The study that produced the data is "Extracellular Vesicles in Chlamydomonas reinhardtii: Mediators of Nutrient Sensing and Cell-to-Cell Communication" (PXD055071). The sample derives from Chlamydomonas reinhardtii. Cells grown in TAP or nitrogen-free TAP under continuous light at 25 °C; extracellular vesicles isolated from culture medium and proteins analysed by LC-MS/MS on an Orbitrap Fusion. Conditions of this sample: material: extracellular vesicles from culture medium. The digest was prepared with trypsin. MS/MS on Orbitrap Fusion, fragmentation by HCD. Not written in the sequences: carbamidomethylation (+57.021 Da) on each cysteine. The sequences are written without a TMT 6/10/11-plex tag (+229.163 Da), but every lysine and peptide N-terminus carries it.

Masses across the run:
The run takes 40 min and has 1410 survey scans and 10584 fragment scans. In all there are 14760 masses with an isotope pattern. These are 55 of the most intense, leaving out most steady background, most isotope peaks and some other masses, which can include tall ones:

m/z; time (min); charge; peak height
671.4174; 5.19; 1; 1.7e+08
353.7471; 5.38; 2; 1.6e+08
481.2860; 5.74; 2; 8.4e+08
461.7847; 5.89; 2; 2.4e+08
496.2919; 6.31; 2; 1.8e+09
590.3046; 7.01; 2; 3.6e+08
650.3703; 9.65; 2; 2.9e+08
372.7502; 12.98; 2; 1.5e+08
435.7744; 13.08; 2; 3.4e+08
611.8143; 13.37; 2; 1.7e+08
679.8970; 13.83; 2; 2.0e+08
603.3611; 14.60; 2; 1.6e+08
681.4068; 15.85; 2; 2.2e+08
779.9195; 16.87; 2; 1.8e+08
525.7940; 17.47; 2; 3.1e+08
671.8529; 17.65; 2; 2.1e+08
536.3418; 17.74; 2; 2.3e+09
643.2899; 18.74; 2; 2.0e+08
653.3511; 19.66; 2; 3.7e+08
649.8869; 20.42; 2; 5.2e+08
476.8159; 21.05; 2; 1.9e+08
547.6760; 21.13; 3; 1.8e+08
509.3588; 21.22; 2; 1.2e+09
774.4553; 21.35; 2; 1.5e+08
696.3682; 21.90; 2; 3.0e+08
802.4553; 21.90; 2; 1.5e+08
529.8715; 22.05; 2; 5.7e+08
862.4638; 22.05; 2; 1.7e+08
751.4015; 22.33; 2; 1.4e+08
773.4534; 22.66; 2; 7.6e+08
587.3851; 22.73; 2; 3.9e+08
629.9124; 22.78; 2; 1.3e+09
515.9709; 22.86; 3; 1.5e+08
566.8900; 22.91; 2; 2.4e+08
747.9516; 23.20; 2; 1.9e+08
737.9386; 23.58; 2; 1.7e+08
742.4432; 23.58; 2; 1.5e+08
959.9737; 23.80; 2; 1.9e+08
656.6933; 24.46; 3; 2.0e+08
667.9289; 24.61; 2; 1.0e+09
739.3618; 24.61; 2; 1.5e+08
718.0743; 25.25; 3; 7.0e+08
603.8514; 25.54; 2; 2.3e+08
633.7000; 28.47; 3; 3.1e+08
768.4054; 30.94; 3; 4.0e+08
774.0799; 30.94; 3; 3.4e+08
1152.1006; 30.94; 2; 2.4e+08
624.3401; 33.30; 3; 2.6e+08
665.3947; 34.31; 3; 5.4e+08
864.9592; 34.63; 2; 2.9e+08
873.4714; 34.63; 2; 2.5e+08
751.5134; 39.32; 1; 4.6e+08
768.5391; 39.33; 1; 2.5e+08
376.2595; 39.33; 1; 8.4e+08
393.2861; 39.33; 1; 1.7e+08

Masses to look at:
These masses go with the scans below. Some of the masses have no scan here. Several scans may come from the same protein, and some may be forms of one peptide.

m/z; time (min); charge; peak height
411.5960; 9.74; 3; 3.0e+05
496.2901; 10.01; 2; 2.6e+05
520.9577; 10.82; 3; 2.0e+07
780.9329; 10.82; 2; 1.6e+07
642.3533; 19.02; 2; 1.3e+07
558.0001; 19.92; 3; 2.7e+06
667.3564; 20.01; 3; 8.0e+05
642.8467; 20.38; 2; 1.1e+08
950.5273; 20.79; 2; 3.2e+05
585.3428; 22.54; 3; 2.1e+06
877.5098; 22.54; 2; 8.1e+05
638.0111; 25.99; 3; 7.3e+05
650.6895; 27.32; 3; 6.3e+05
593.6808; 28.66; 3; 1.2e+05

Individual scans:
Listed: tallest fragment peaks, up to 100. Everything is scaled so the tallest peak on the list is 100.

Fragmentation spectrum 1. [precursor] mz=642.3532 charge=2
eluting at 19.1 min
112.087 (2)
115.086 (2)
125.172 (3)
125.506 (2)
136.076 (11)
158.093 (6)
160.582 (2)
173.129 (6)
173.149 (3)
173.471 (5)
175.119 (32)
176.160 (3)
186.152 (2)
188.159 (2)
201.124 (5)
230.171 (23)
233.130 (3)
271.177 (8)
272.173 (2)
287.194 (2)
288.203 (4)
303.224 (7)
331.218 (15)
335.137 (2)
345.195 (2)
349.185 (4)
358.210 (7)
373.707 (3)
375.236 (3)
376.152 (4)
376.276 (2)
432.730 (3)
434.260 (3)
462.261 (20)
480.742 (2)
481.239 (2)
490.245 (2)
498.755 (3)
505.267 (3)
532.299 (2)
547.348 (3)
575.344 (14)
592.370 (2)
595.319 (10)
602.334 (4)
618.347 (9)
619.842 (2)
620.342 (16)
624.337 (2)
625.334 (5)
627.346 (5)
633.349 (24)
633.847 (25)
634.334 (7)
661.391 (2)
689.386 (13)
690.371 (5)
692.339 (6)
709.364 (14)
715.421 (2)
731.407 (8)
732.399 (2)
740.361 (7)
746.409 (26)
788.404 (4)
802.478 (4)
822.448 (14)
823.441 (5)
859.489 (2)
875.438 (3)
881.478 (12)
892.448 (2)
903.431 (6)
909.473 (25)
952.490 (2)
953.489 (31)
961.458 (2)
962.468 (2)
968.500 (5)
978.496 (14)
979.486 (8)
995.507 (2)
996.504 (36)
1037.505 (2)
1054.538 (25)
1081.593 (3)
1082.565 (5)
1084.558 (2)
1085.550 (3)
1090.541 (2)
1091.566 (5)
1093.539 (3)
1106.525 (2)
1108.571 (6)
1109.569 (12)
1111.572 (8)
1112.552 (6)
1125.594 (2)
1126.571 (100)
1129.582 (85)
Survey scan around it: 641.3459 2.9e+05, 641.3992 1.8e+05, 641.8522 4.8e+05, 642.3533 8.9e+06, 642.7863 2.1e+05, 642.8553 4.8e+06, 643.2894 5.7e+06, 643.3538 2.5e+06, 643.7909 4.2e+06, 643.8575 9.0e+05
Peak labels: 175.119: y1, 288.203: y2, 375.236: y3, 595.319: y5, 709.364: y6, 822.448: y7, 953.489: y8, 331.218: b1, 462.261: b2, 575.344: b3, 689.386: b4, 746.409: b5, 909.473: b6, 996.504: b7, 158.093: y1-NH3, 271.177: y2-NH3, 358.210: y3-NH3, 692.339: y6-NH3, 892.448: b6-NH3, 978.496: b7-H2O, 979.486: b7-NH3, 303.224: a1, 434.260: a2, 547.348: a3, 661.391: a4, 881.478: a6, 633.349: prec-H2O^2, 633.847: prec-NH3^2, 173.129: internal SI-CO, 201.124: internal SI, 335.137: internal NGY, 112.087: Imm-R-NH3, 136.076: Imm-Y, 230.171: whole tag
Peptide candidates:
  TMINGYSIR (confidence 99%)
From: Pherophorin domain-containing protein (CHLRE_09g396100v5, A0A2K3DD77)

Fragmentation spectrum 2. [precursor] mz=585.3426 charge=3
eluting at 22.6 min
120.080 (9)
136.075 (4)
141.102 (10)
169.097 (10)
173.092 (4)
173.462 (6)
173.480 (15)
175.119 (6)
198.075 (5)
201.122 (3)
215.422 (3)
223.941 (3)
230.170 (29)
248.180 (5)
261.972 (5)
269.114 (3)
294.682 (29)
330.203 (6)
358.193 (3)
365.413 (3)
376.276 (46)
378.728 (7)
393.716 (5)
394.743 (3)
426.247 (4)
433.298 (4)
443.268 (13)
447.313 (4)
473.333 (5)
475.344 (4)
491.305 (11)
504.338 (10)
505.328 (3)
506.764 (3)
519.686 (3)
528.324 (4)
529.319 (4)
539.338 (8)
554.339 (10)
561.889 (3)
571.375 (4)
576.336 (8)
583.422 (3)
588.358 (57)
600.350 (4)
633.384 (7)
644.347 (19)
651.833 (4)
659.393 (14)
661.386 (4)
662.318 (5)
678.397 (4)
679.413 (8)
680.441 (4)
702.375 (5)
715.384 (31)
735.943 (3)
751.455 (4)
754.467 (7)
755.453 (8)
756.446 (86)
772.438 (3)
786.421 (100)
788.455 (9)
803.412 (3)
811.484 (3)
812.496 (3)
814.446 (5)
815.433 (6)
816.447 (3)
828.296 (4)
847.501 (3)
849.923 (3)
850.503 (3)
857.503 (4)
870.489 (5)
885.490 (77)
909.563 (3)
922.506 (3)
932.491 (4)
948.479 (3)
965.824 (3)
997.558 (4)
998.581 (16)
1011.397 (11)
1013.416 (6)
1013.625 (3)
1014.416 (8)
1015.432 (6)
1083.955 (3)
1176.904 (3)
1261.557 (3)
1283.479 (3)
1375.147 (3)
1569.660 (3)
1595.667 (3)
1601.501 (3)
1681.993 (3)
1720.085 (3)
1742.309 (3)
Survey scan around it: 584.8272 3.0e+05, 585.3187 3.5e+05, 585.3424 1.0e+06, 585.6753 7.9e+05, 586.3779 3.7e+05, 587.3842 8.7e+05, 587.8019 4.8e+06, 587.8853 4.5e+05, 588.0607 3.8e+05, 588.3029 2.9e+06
Peak labels: 376.276: y1, 491.305: y2, 588.358: y3, 294.682: y3^2, 659.393: y4, 330.203: y4^2, 756.446: y5, 378.728: y5^2, 529.319: b3, 644.347: b4, 715.384: b5, 786.421: b6, 885.490: b7, 998.581: b8, 141.102: internal PA-CO, 169.097: internal PA, 230.170: whole tag
Peptide candidates:
  EAVDAAVIPAPDK (confidence 99%)
From: Alanine--tRNA ligase (CHLRE_02g143200v5, A0A2K3E3Y9)

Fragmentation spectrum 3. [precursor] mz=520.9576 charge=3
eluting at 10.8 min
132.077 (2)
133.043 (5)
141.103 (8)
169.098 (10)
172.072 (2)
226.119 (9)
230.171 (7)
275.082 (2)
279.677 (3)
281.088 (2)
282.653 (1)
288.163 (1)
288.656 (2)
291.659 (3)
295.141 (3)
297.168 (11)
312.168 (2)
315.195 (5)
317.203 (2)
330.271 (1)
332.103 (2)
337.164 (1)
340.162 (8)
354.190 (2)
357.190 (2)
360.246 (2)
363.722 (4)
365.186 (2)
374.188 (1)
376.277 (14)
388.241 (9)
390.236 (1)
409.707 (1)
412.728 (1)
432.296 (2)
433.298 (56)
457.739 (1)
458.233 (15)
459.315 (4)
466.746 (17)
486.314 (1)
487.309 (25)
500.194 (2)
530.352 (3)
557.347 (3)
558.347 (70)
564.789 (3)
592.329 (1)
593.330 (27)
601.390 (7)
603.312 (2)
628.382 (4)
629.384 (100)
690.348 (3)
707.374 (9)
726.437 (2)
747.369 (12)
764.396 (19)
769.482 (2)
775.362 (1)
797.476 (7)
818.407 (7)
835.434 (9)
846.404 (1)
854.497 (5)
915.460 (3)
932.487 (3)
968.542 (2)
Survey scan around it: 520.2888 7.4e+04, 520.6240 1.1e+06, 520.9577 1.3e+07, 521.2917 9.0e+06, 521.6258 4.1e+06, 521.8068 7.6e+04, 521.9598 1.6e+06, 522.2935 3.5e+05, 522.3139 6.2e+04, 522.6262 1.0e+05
Peak labels: 376.277: y1, 433.298: y2, 593.330: y3, 297.168: y3^2, 707.374: y4, 354.190: y4^2, 764.396: y5, 835.434: y6, 932.487: y7, 466.746: y7^2, 317.203: b1, 388.241: b2, 487.309: b3, 558.347: b4, 629.384: b5, 726.437: b6, 797.476: b7, 854.497: b8, 968.542: b9, 288.656: y3-NH3^2, 690.348: y4-NH3, 747.369: y5-NH3, 374.188: y5-NH3^2, 818.407: y6-NH3, 409.707: y6-NH3^2, 915.460: y7-NH3, 458.233: y7-NH3^2, 360.246: a2, 459.315: a3, 530.352: a4, 601.390: a5, 769.482: a7, 141.103: internal AP-CO, 169.098: internal AP, 172.072: internal GN, 226.119: internal PAG, 275.082: internal NC, 332.103: internal GNC, 340.162: internal PAGN, 500.194: internal PAGNC, 133.043: Imm-C(cam), 230.171: whole tag
Peptide candidates:
  SAVAAPAGNCGK (confidence 99%)
From: Pherophorin domain-containing protein (CHLRE_09g396100v5, A0A2K3DD77)

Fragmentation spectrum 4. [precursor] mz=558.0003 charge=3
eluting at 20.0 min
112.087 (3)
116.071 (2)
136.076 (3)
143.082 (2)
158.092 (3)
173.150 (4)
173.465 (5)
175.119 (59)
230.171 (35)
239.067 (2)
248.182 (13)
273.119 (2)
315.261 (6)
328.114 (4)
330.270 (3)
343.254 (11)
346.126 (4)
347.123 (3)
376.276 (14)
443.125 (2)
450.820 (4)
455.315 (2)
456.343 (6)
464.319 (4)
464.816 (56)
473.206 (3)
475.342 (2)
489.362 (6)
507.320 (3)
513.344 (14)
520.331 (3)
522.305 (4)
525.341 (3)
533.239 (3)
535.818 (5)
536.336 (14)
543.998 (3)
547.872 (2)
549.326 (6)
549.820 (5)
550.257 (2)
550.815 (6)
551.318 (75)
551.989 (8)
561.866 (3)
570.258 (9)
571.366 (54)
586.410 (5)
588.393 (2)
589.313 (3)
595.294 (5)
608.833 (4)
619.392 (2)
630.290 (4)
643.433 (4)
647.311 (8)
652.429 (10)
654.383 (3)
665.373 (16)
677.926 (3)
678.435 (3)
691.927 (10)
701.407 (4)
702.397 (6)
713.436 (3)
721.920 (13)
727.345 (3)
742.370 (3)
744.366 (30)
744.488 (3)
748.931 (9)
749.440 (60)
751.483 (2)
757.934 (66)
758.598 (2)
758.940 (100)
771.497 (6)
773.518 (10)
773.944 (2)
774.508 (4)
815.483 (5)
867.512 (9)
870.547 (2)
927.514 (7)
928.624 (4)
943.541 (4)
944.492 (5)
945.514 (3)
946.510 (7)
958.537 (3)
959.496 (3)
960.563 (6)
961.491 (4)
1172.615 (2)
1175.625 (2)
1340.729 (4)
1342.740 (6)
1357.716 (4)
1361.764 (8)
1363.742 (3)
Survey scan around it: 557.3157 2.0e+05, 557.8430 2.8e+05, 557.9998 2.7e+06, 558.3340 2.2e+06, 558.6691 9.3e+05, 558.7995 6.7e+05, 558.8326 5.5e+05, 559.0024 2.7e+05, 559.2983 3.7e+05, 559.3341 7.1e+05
Peak labels: 175.119: y1, 550.257: y4, 647.311: y5, 744.366: y6, 551.318: y7^2, 608.833: y8^2, 665.373: y9^2, 343.254: b1, 456.343: b2, 571.366: b3, 928.624: b4, 464.816: b4^2, 513.344: b5^2, 561.866: b6^2, 691.927: b8^2, 749.440: b9^2, 158.092: y1-NH3, 273.119: y2-NH3, 533.239: y4-NH3, 630.290: y5-NH3, 727.345: y6-NH3, 315.261: a1, 551.989: prec-H2O^3, 455.315: internal KP, 473.206: internal PPYD, 570.258: internal PPPYD, 112.087: Imm-R-NH3, 136.076: Imm-Y, 230.171: whole tag
Peptide candidates:
  LLDKPPPYDR (confidence 99%)
From: Uncharacterized protein (CHLRE_04g215250v5, A0A2K3DTS5)

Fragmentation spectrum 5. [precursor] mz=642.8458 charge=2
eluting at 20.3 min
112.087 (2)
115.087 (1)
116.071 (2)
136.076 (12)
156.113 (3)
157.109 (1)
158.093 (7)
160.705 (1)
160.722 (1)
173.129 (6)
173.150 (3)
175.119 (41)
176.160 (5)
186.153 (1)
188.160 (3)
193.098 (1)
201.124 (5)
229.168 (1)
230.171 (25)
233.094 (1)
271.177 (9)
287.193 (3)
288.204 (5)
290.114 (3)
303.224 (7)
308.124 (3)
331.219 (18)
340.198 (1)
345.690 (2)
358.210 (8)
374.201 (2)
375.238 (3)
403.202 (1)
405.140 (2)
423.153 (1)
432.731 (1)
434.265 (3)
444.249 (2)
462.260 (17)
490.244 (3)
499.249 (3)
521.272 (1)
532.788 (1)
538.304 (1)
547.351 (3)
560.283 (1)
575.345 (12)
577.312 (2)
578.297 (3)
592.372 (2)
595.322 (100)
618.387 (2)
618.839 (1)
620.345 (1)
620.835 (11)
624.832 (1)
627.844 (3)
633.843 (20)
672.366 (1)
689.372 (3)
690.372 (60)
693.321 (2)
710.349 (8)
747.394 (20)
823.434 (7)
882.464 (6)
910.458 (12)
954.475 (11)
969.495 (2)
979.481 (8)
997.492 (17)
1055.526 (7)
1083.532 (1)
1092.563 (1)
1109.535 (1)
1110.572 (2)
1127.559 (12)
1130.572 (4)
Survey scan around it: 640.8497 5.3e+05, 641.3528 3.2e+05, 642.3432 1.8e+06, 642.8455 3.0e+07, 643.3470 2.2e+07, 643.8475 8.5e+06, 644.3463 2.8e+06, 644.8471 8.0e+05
Relative to scan 1, the neutral mass is about 0.99 Da heavier. Recurring here: scan 1's b1, b2, b3, y1, y2, y3 and y5. Shifted by that mass: scan 1's b4 to 690.372, b5 to 747.394, b6 to 910.458, b7 to 997.492, y6 to 710.349.
Peak labels: 175.119: y1, 288.204: y2, 375.238: y3, 538.304: y4, 595.322: y5, 710.349: y6, 823.434: y7, 954.475: y8, 331.219: b1, 462.260: b2, 575.345: b3, 690.372: b4, 747.394: b5, 910.458: b6, 997.492: b7, 1110.572: b8, 157.109: y1-H2O, 158.093: y1-NH3, 271.177: y2-NH3, 358.210: y3-NH3, 521.272: y4-NH3, 577.312: y5-H2O, 578.297: y5-NH3, 693.321: y6-NH3, 444.249: b2-H2O, 672.366: b4-H2O, 979.481: b7-H2O, 1092.563: b8-H2O, 303.224: a1, 434.265: a2, 547.351: a3, 882.464: a6, 969.495: a7, 633.843: prec-H2O^2, 173.129: internal SI-CO, 201.124: internal SI, 290.114: internal GYS-H2O, 308.124: internal GYS, 423.153: internal N(+0.98)GYS, 112.087: Imm-R-NH3, 136.076: Imm-Y, 230.171: whole tag
Peptide candidates:
  TMIN(+0.98)GYSIR (confidence 99%)
From: Pherophorin domain-containing protein (CHLRE_09g396100v5, A0A2K3DD77)

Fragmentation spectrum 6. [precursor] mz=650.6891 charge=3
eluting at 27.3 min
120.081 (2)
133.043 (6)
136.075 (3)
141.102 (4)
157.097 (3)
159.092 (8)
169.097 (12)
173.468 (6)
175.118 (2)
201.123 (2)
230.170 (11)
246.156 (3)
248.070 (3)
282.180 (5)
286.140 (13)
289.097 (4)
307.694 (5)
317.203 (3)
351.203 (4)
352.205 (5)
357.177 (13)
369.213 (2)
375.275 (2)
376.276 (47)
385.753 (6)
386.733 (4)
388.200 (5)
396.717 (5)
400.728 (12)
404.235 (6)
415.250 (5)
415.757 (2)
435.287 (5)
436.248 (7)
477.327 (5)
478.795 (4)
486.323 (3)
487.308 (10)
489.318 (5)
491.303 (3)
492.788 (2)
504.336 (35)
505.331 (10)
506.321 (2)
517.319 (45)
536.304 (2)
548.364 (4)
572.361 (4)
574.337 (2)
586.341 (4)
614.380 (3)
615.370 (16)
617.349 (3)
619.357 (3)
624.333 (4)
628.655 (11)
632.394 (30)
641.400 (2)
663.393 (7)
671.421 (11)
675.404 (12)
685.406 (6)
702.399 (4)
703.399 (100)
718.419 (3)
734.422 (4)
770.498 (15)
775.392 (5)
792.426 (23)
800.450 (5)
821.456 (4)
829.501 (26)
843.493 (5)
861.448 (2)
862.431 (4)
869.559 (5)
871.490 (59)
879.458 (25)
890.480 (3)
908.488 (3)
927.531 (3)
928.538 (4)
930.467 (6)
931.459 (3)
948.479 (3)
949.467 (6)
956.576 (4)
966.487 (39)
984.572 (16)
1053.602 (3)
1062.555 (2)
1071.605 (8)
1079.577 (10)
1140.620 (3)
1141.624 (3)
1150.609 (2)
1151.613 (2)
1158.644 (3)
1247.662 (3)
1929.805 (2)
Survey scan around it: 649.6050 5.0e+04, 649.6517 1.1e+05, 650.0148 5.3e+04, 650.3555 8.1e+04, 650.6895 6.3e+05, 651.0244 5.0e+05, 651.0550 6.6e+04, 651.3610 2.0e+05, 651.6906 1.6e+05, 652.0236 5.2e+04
Peak labels: 376.276: y1, 504.336: y2, 632.394: y3, 792.426: y4, 396.717: y4^2, 879.458: y5, 966.487: y6, 1079.577: y7, 1150.609: y8, 1247.662: y9, 624.333: y9^2, 317.203: b1, 404.235: b2, 517.319: b3, 703.399: b4, 800.450: b5, 871.490: b6, 984.572: b7, 1071.605: b8, 1158.644: b9, 486.323: y2-H2O, 487.308: y2-NH3, 614.380: y3-H2O, 615.370: y3-NH3, 775.392: y4-NH3, 388.200: y4-NH3^2, 861.448: y5-H2O, 862.431: y5-NH3, 948.479: y6-H2O, 949.467: y6-NH3, 1062.555: y7-NH3, 1053.602: b8-H2O, 1140.620: b9-H2O, 675.404: a4, 843.493: a6, 956.576: a7, 141.102: internal PA-CO, 169.097: internal PA, 201.123: internal SL, 248.070: internal SC, 282.180: internal PAL, 289.097: internal CQ, 369.213: internal PALS, 133.043: Imm-C(cam), 159.092: Imm-W, 230.170: whole tag, 1141.624: b9-H2O iso1, 1151.613: y8 iso1
Peptide candidates:
  SSLWPALSSCQQK (confidence 99%)
From: Pherophorin domain-containing protein (CHLRE_09g396100v5, A0A2K3DD77)

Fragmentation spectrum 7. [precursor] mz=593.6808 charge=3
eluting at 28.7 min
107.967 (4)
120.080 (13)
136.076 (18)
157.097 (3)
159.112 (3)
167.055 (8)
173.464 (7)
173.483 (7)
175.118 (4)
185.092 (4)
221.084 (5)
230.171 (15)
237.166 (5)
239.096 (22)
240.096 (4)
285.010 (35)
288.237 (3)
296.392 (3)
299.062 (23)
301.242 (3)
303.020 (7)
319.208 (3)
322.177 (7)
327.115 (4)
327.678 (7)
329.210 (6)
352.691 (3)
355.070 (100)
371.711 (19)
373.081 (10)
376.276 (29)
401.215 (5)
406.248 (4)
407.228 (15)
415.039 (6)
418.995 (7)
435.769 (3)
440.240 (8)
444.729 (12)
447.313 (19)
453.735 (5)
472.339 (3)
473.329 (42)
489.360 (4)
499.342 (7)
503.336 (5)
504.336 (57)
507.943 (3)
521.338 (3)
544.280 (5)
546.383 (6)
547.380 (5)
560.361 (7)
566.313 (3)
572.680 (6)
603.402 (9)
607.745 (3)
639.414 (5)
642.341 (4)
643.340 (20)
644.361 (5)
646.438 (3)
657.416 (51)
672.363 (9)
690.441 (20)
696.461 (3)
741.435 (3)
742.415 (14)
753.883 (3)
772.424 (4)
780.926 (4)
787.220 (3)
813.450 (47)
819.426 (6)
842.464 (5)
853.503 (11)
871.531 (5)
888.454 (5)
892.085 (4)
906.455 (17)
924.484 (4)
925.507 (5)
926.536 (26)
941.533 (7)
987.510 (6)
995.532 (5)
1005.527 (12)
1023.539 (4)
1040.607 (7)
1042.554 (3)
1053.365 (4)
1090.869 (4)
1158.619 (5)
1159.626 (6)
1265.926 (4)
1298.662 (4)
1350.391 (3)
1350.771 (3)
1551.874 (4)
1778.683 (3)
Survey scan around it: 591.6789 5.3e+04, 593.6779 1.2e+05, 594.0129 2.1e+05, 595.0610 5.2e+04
Peak labels: 376.276: y1, 447.313: y2, 504.336: y3, 603.402: y4, 690.441: y5, 853.503: y6, 544.280: b3, 643.340: b4, 742.415: b5, 813.450: b6, 926.536: b7, 1158.619: b9-H2O, 136.076: Imm-Y, 230.171: whole tag, 1159.626: b9-H2O iso1
Peptide candidates:
  GPCVVALYSVGAK (confidence 99%)
From: Pherophorin domain-containing protein (CHLRE_09g396100v5, A0A2K3DD77)

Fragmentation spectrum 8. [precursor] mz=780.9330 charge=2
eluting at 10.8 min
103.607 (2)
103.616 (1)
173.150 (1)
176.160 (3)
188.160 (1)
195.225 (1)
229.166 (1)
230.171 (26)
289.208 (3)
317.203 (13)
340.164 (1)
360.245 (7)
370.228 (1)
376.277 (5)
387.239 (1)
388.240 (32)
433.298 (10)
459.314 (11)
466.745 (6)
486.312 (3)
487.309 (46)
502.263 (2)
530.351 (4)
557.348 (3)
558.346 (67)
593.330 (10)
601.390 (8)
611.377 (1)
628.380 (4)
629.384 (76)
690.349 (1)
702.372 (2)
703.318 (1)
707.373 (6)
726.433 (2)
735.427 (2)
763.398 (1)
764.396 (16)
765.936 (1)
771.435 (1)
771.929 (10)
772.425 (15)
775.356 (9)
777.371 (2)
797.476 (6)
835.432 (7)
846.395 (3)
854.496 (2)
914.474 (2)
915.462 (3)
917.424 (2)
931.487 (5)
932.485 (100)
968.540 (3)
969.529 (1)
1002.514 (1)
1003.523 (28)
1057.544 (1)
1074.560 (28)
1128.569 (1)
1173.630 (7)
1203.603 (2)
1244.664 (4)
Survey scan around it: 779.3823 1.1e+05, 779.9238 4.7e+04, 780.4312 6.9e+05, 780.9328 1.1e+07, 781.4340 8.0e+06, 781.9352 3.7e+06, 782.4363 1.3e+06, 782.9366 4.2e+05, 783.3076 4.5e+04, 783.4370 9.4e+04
The same neutral mass as scan 3, in a different charge state and at about the same time. Shared peaks include that scan's y1, y2, y3, y4, y5, y6, y7 and y7^2.
Peak labels: 376.277: y1, 433.298: y2, 593.330: y3, 707.373: y4, 764.396: y5, 835.432: y6, 932.485: y7, 466.745: y7^2, 1003.523: y8, 502.263: y8^2, 1074.560: y9, 1173.630: y10, 1244.664: y11, 317.203: b1, 388.240: b2, 487.309: b3, 558.346: b4, 629.384: b5, 726.433: b6, 797.476: b7, 854.496: b8, 968.540: b9, 1128.569: b10, 690.349: y4-NH3, 915.462: y7-NH3, 370.228: b2-H2O, 611.377: b5-H2O, 289.208: a1, 360.245: a2, 459.314: a3, 530.351: a4, 601.390: a5, 771.929: prec-H2O^2, 772.425: prec-NH3^2, 340.164: internal PAGN, 230.171: whole tag
Peptide candidates:
  SAVAAPAGNCGK (confidence 99%)
From: Pherophorin domain-containing protein (CHLRE_09g396100v5, A0A2K3DD77)

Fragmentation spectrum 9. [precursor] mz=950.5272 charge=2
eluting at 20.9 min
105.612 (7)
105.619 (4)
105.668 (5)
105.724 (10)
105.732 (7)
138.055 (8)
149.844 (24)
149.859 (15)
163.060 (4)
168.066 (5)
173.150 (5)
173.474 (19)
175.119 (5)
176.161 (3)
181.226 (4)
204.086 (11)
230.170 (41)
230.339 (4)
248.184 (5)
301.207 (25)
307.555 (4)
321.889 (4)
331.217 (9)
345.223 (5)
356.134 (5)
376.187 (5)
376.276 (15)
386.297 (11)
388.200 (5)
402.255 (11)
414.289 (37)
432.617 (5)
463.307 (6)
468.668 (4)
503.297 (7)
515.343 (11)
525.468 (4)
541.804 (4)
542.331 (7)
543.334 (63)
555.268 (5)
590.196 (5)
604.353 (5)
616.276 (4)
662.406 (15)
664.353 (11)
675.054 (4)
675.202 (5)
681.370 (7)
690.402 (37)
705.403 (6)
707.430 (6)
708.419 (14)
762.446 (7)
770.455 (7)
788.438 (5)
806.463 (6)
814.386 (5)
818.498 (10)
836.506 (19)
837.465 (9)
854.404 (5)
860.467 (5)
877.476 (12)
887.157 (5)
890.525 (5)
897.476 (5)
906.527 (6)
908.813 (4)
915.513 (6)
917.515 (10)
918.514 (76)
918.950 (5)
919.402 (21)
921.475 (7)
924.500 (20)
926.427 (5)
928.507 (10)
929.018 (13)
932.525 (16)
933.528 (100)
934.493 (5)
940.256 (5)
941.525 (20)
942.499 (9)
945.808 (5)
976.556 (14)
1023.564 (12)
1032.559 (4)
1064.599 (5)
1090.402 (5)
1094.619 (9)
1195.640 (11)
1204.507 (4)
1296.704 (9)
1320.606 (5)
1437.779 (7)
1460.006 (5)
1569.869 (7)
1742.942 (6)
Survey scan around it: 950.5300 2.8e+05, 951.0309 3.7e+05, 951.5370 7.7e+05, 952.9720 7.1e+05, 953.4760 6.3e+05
Peak labels: 376.276: y1, 463.307: y2, 681.370: y3, 837.465: y5, 924.500: y6, 1023.564: y7, 1094.619: y8, 1195.640: y9, 1296.704: y10, 331.217: b1, 402.255: b2, 503.297: b3, 604.353: b4, 705.403: b5, 877.476: b7, 976.556: b8, 664.353: y3-NH3, 762.446: y4-H2O, 788.438: b6-H2O, 941.525: prec-H2O^2, 230.170: whole tag
Peptide candidates:
  TATTTTAVSGVW(+31.99)SK (confidence 90%)
From: Pherophorin domain-containing protein (CHLRE_09g396100v5, A0A2K3DD77)

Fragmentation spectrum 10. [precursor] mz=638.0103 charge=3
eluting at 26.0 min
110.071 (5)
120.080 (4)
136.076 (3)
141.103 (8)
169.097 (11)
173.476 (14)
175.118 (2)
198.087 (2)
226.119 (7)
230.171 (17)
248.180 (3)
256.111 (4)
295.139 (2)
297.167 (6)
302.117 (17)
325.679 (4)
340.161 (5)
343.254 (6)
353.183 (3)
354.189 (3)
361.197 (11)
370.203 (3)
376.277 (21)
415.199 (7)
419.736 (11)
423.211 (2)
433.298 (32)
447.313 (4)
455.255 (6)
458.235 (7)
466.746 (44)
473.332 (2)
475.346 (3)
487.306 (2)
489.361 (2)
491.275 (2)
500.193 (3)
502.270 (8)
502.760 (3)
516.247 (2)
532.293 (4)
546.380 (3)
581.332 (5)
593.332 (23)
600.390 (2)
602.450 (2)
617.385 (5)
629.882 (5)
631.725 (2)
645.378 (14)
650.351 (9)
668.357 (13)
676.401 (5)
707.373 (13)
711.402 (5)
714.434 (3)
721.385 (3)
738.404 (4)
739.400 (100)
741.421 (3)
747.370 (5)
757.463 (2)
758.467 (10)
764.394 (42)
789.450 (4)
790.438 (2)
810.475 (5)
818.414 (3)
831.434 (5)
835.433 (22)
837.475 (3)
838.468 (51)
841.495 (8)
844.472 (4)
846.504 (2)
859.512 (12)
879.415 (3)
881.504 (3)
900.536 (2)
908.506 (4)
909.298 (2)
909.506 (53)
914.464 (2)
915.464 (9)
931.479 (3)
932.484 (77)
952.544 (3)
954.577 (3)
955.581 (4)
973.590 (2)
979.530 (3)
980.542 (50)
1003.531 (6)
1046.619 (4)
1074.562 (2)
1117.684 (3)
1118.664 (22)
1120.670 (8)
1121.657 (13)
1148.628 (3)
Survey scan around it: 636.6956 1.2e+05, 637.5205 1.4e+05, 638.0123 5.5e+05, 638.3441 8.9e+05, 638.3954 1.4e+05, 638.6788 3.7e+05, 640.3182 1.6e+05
Compared with scan 8, the neutral mass is about 351.16 Da heavier. The peaks in common include scan 8's y4, y5, y6, y7, y7^2, y8, y8^2 and y9. Moved by the same mass: scan 8's b1 to 668.357 (b4 here), b2 to 739.400 (b5 here), b3 to 838.468 (b6 here), b4 to 909.506 (b7 here), b5 to 980.542 (b8 here).
Peak labels: 376.277: y1, 433.298: y2, 593.332: y3, 297.167: y3^2, 707.373: y4, 354.189: y4^2, 764.394: y5, 835.433: y6, 932.484: y7, 466.746: y7^2, 1003.531: y8, 502.270: y8^2, 1074.562: y9, 581.332: b3, 668.357: b4, 739.400: b5, 838.468: b6, 909.506: b7, 980.542: b8, 1148.628: b10, 747.370: y5-NH3, 818.414: y6-NH3, 915.464: y7-NH3, 458.235: y7-NH3^2, 650.351: b4-H2O, 721.385: b5-H2O, 711.402: a5, 810.475: a6, 952.544: a8, 141.103: internal AP-CO, 169.097: internal AP, 226.119: internal PAG, 340.161: internal PAGN, 500.193: internal PAGNC, 120.080: Imm-F, 230.171: whole tag
Peptide candidates:
  FGFSAVAAPAGNCGK (confidence 99%)
From: Pherophorin domain-containing protein (CHLRE_09g396100v5, A0A2K3DD77)

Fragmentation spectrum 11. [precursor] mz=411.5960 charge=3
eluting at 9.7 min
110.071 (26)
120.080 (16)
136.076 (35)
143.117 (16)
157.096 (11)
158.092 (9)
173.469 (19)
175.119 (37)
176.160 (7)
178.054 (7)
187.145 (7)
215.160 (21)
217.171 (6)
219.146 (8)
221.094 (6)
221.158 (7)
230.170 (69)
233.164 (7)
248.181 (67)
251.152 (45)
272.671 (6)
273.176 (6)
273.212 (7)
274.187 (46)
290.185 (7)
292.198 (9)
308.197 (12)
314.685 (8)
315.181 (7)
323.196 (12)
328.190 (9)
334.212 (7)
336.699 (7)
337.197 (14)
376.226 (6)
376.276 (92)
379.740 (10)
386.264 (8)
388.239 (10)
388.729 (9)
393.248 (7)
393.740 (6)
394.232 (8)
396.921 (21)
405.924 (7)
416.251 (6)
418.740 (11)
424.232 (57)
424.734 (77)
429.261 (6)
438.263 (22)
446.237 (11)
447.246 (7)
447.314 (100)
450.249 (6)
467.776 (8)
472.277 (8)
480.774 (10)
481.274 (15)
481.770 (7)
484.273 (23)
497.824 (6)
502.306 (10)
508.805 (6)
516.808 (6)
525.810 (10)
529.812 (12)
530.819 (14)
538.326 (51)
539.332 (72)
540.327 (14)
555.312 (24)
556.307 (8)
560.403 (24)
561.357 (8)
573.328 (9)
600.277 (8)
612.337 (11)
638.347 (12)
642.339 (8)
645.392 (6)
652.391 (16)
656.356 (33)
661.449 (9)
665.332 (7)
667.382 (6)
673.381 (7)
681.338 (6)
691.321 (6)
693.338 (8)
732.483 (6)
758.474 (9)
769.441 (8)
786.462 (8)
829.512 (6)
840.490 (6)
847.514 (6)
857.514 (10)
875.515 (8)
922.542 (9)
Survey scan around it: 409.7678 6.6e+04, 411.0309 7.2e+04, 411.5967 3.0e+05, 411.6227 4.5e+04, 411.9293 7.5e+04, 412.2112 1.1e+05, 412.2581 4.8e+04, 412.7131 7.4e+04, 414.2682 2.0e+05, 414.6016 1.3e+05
Peak labels: 376.276: y1, 447.314: y2, 560.403: y3, 661.449: y4, 732.483: y5, 847.514: y6, 386.264: b1, 251.152: b2^2, 673.381: b4, 337.197: b4^2, 786.462: b5, 393.740: b5^2, 857.514: b6, 429.261: b6^2, 829.512: y6-H2O, 484.273: b2-NH3, 555.312: b3-NH3, 656.356: b4-NH3, 328.190: b4-H2O^2, 769.441: b5-NH3, 840.490: b6-NH3, 645.392: a4, 758.474: a5, 405.924: prec-NH3^3, 230.170: whole tag
Peptide candidates:
  RDATLAK (confidence 99%)
From: Uncharacterized protein (CHLRE_04g215250v5, A0A2K3DTS5)

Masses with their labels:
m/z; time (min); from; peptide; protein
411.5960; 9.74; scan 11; RDATLAK; Uncharacterized protein (A0A2K3DTS5)
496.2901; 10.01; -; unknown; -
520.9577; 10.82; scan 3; SAVAAPAGNCGK; Pherophorin domain-containing protein (A0A2K3DD77)
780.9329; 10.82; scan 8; SAVAAPAGNCGK; Pherophorin domain-containing protein (A0A2K3DD77)
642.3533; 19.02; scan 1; TMINGYSIR; Pherophorin domain-containing protein (A0A2K3DD77)
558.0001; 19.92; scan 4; LLDKPPPYDR; Uncharacterized protein (A0A2K3DTS5)
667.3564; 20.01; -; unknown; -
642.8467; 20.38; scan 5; TMIN(+0.98)GYSIR; Pherophorin domain-containing protein (A0A2K3DD77)
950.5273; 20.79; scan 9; TATTTTAVSGVW(+31.99)SK; Pherophorin domain-containing protein (A0A2K3DD77)
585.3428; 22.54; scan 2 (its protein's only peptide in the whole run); EAVDAAVIPAPDK; Alanine--tRNA ligase (A0A2K3E3Y9) (rests on one peptide)
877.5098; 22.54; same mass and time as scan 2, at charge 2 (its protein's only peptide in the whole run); EAVDAAVIPAPDK; Alanine--tRNA ligase (A0A2K3E3Y9) (rests on one peptide)
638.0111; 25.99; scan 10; FGFSAVAAPAGNCGK; Pherophorin domain-containing protein (A0A2K3DD77)
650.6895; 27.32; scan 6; SSLWPALSSCQQK; Pherophorin domain-containing protein (A0A2K3DD77)
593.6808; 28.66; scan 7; GPCVVALYSVGAK; Pherophorin domain-containing protein (A0A2K3DD77)

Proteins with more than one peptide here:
- Scans 1, 3, 5, 6, 7, 8, 9 and 10: 6 peptides of Pherophorin domain-containing protein (CHLRE_09g396100v5, A0A2K3DD77). These scans cover residues 20-32, 55-69, 86-108 and 153-165 of its 175 residues.
- Scans 4 and 11: 2 peptides of Uncharacterized protein (CHLRE_04g215250v5, A0A2K3DTS5). These scans cover residues 1017-1026 and 2040-2046 of its 2462 residues.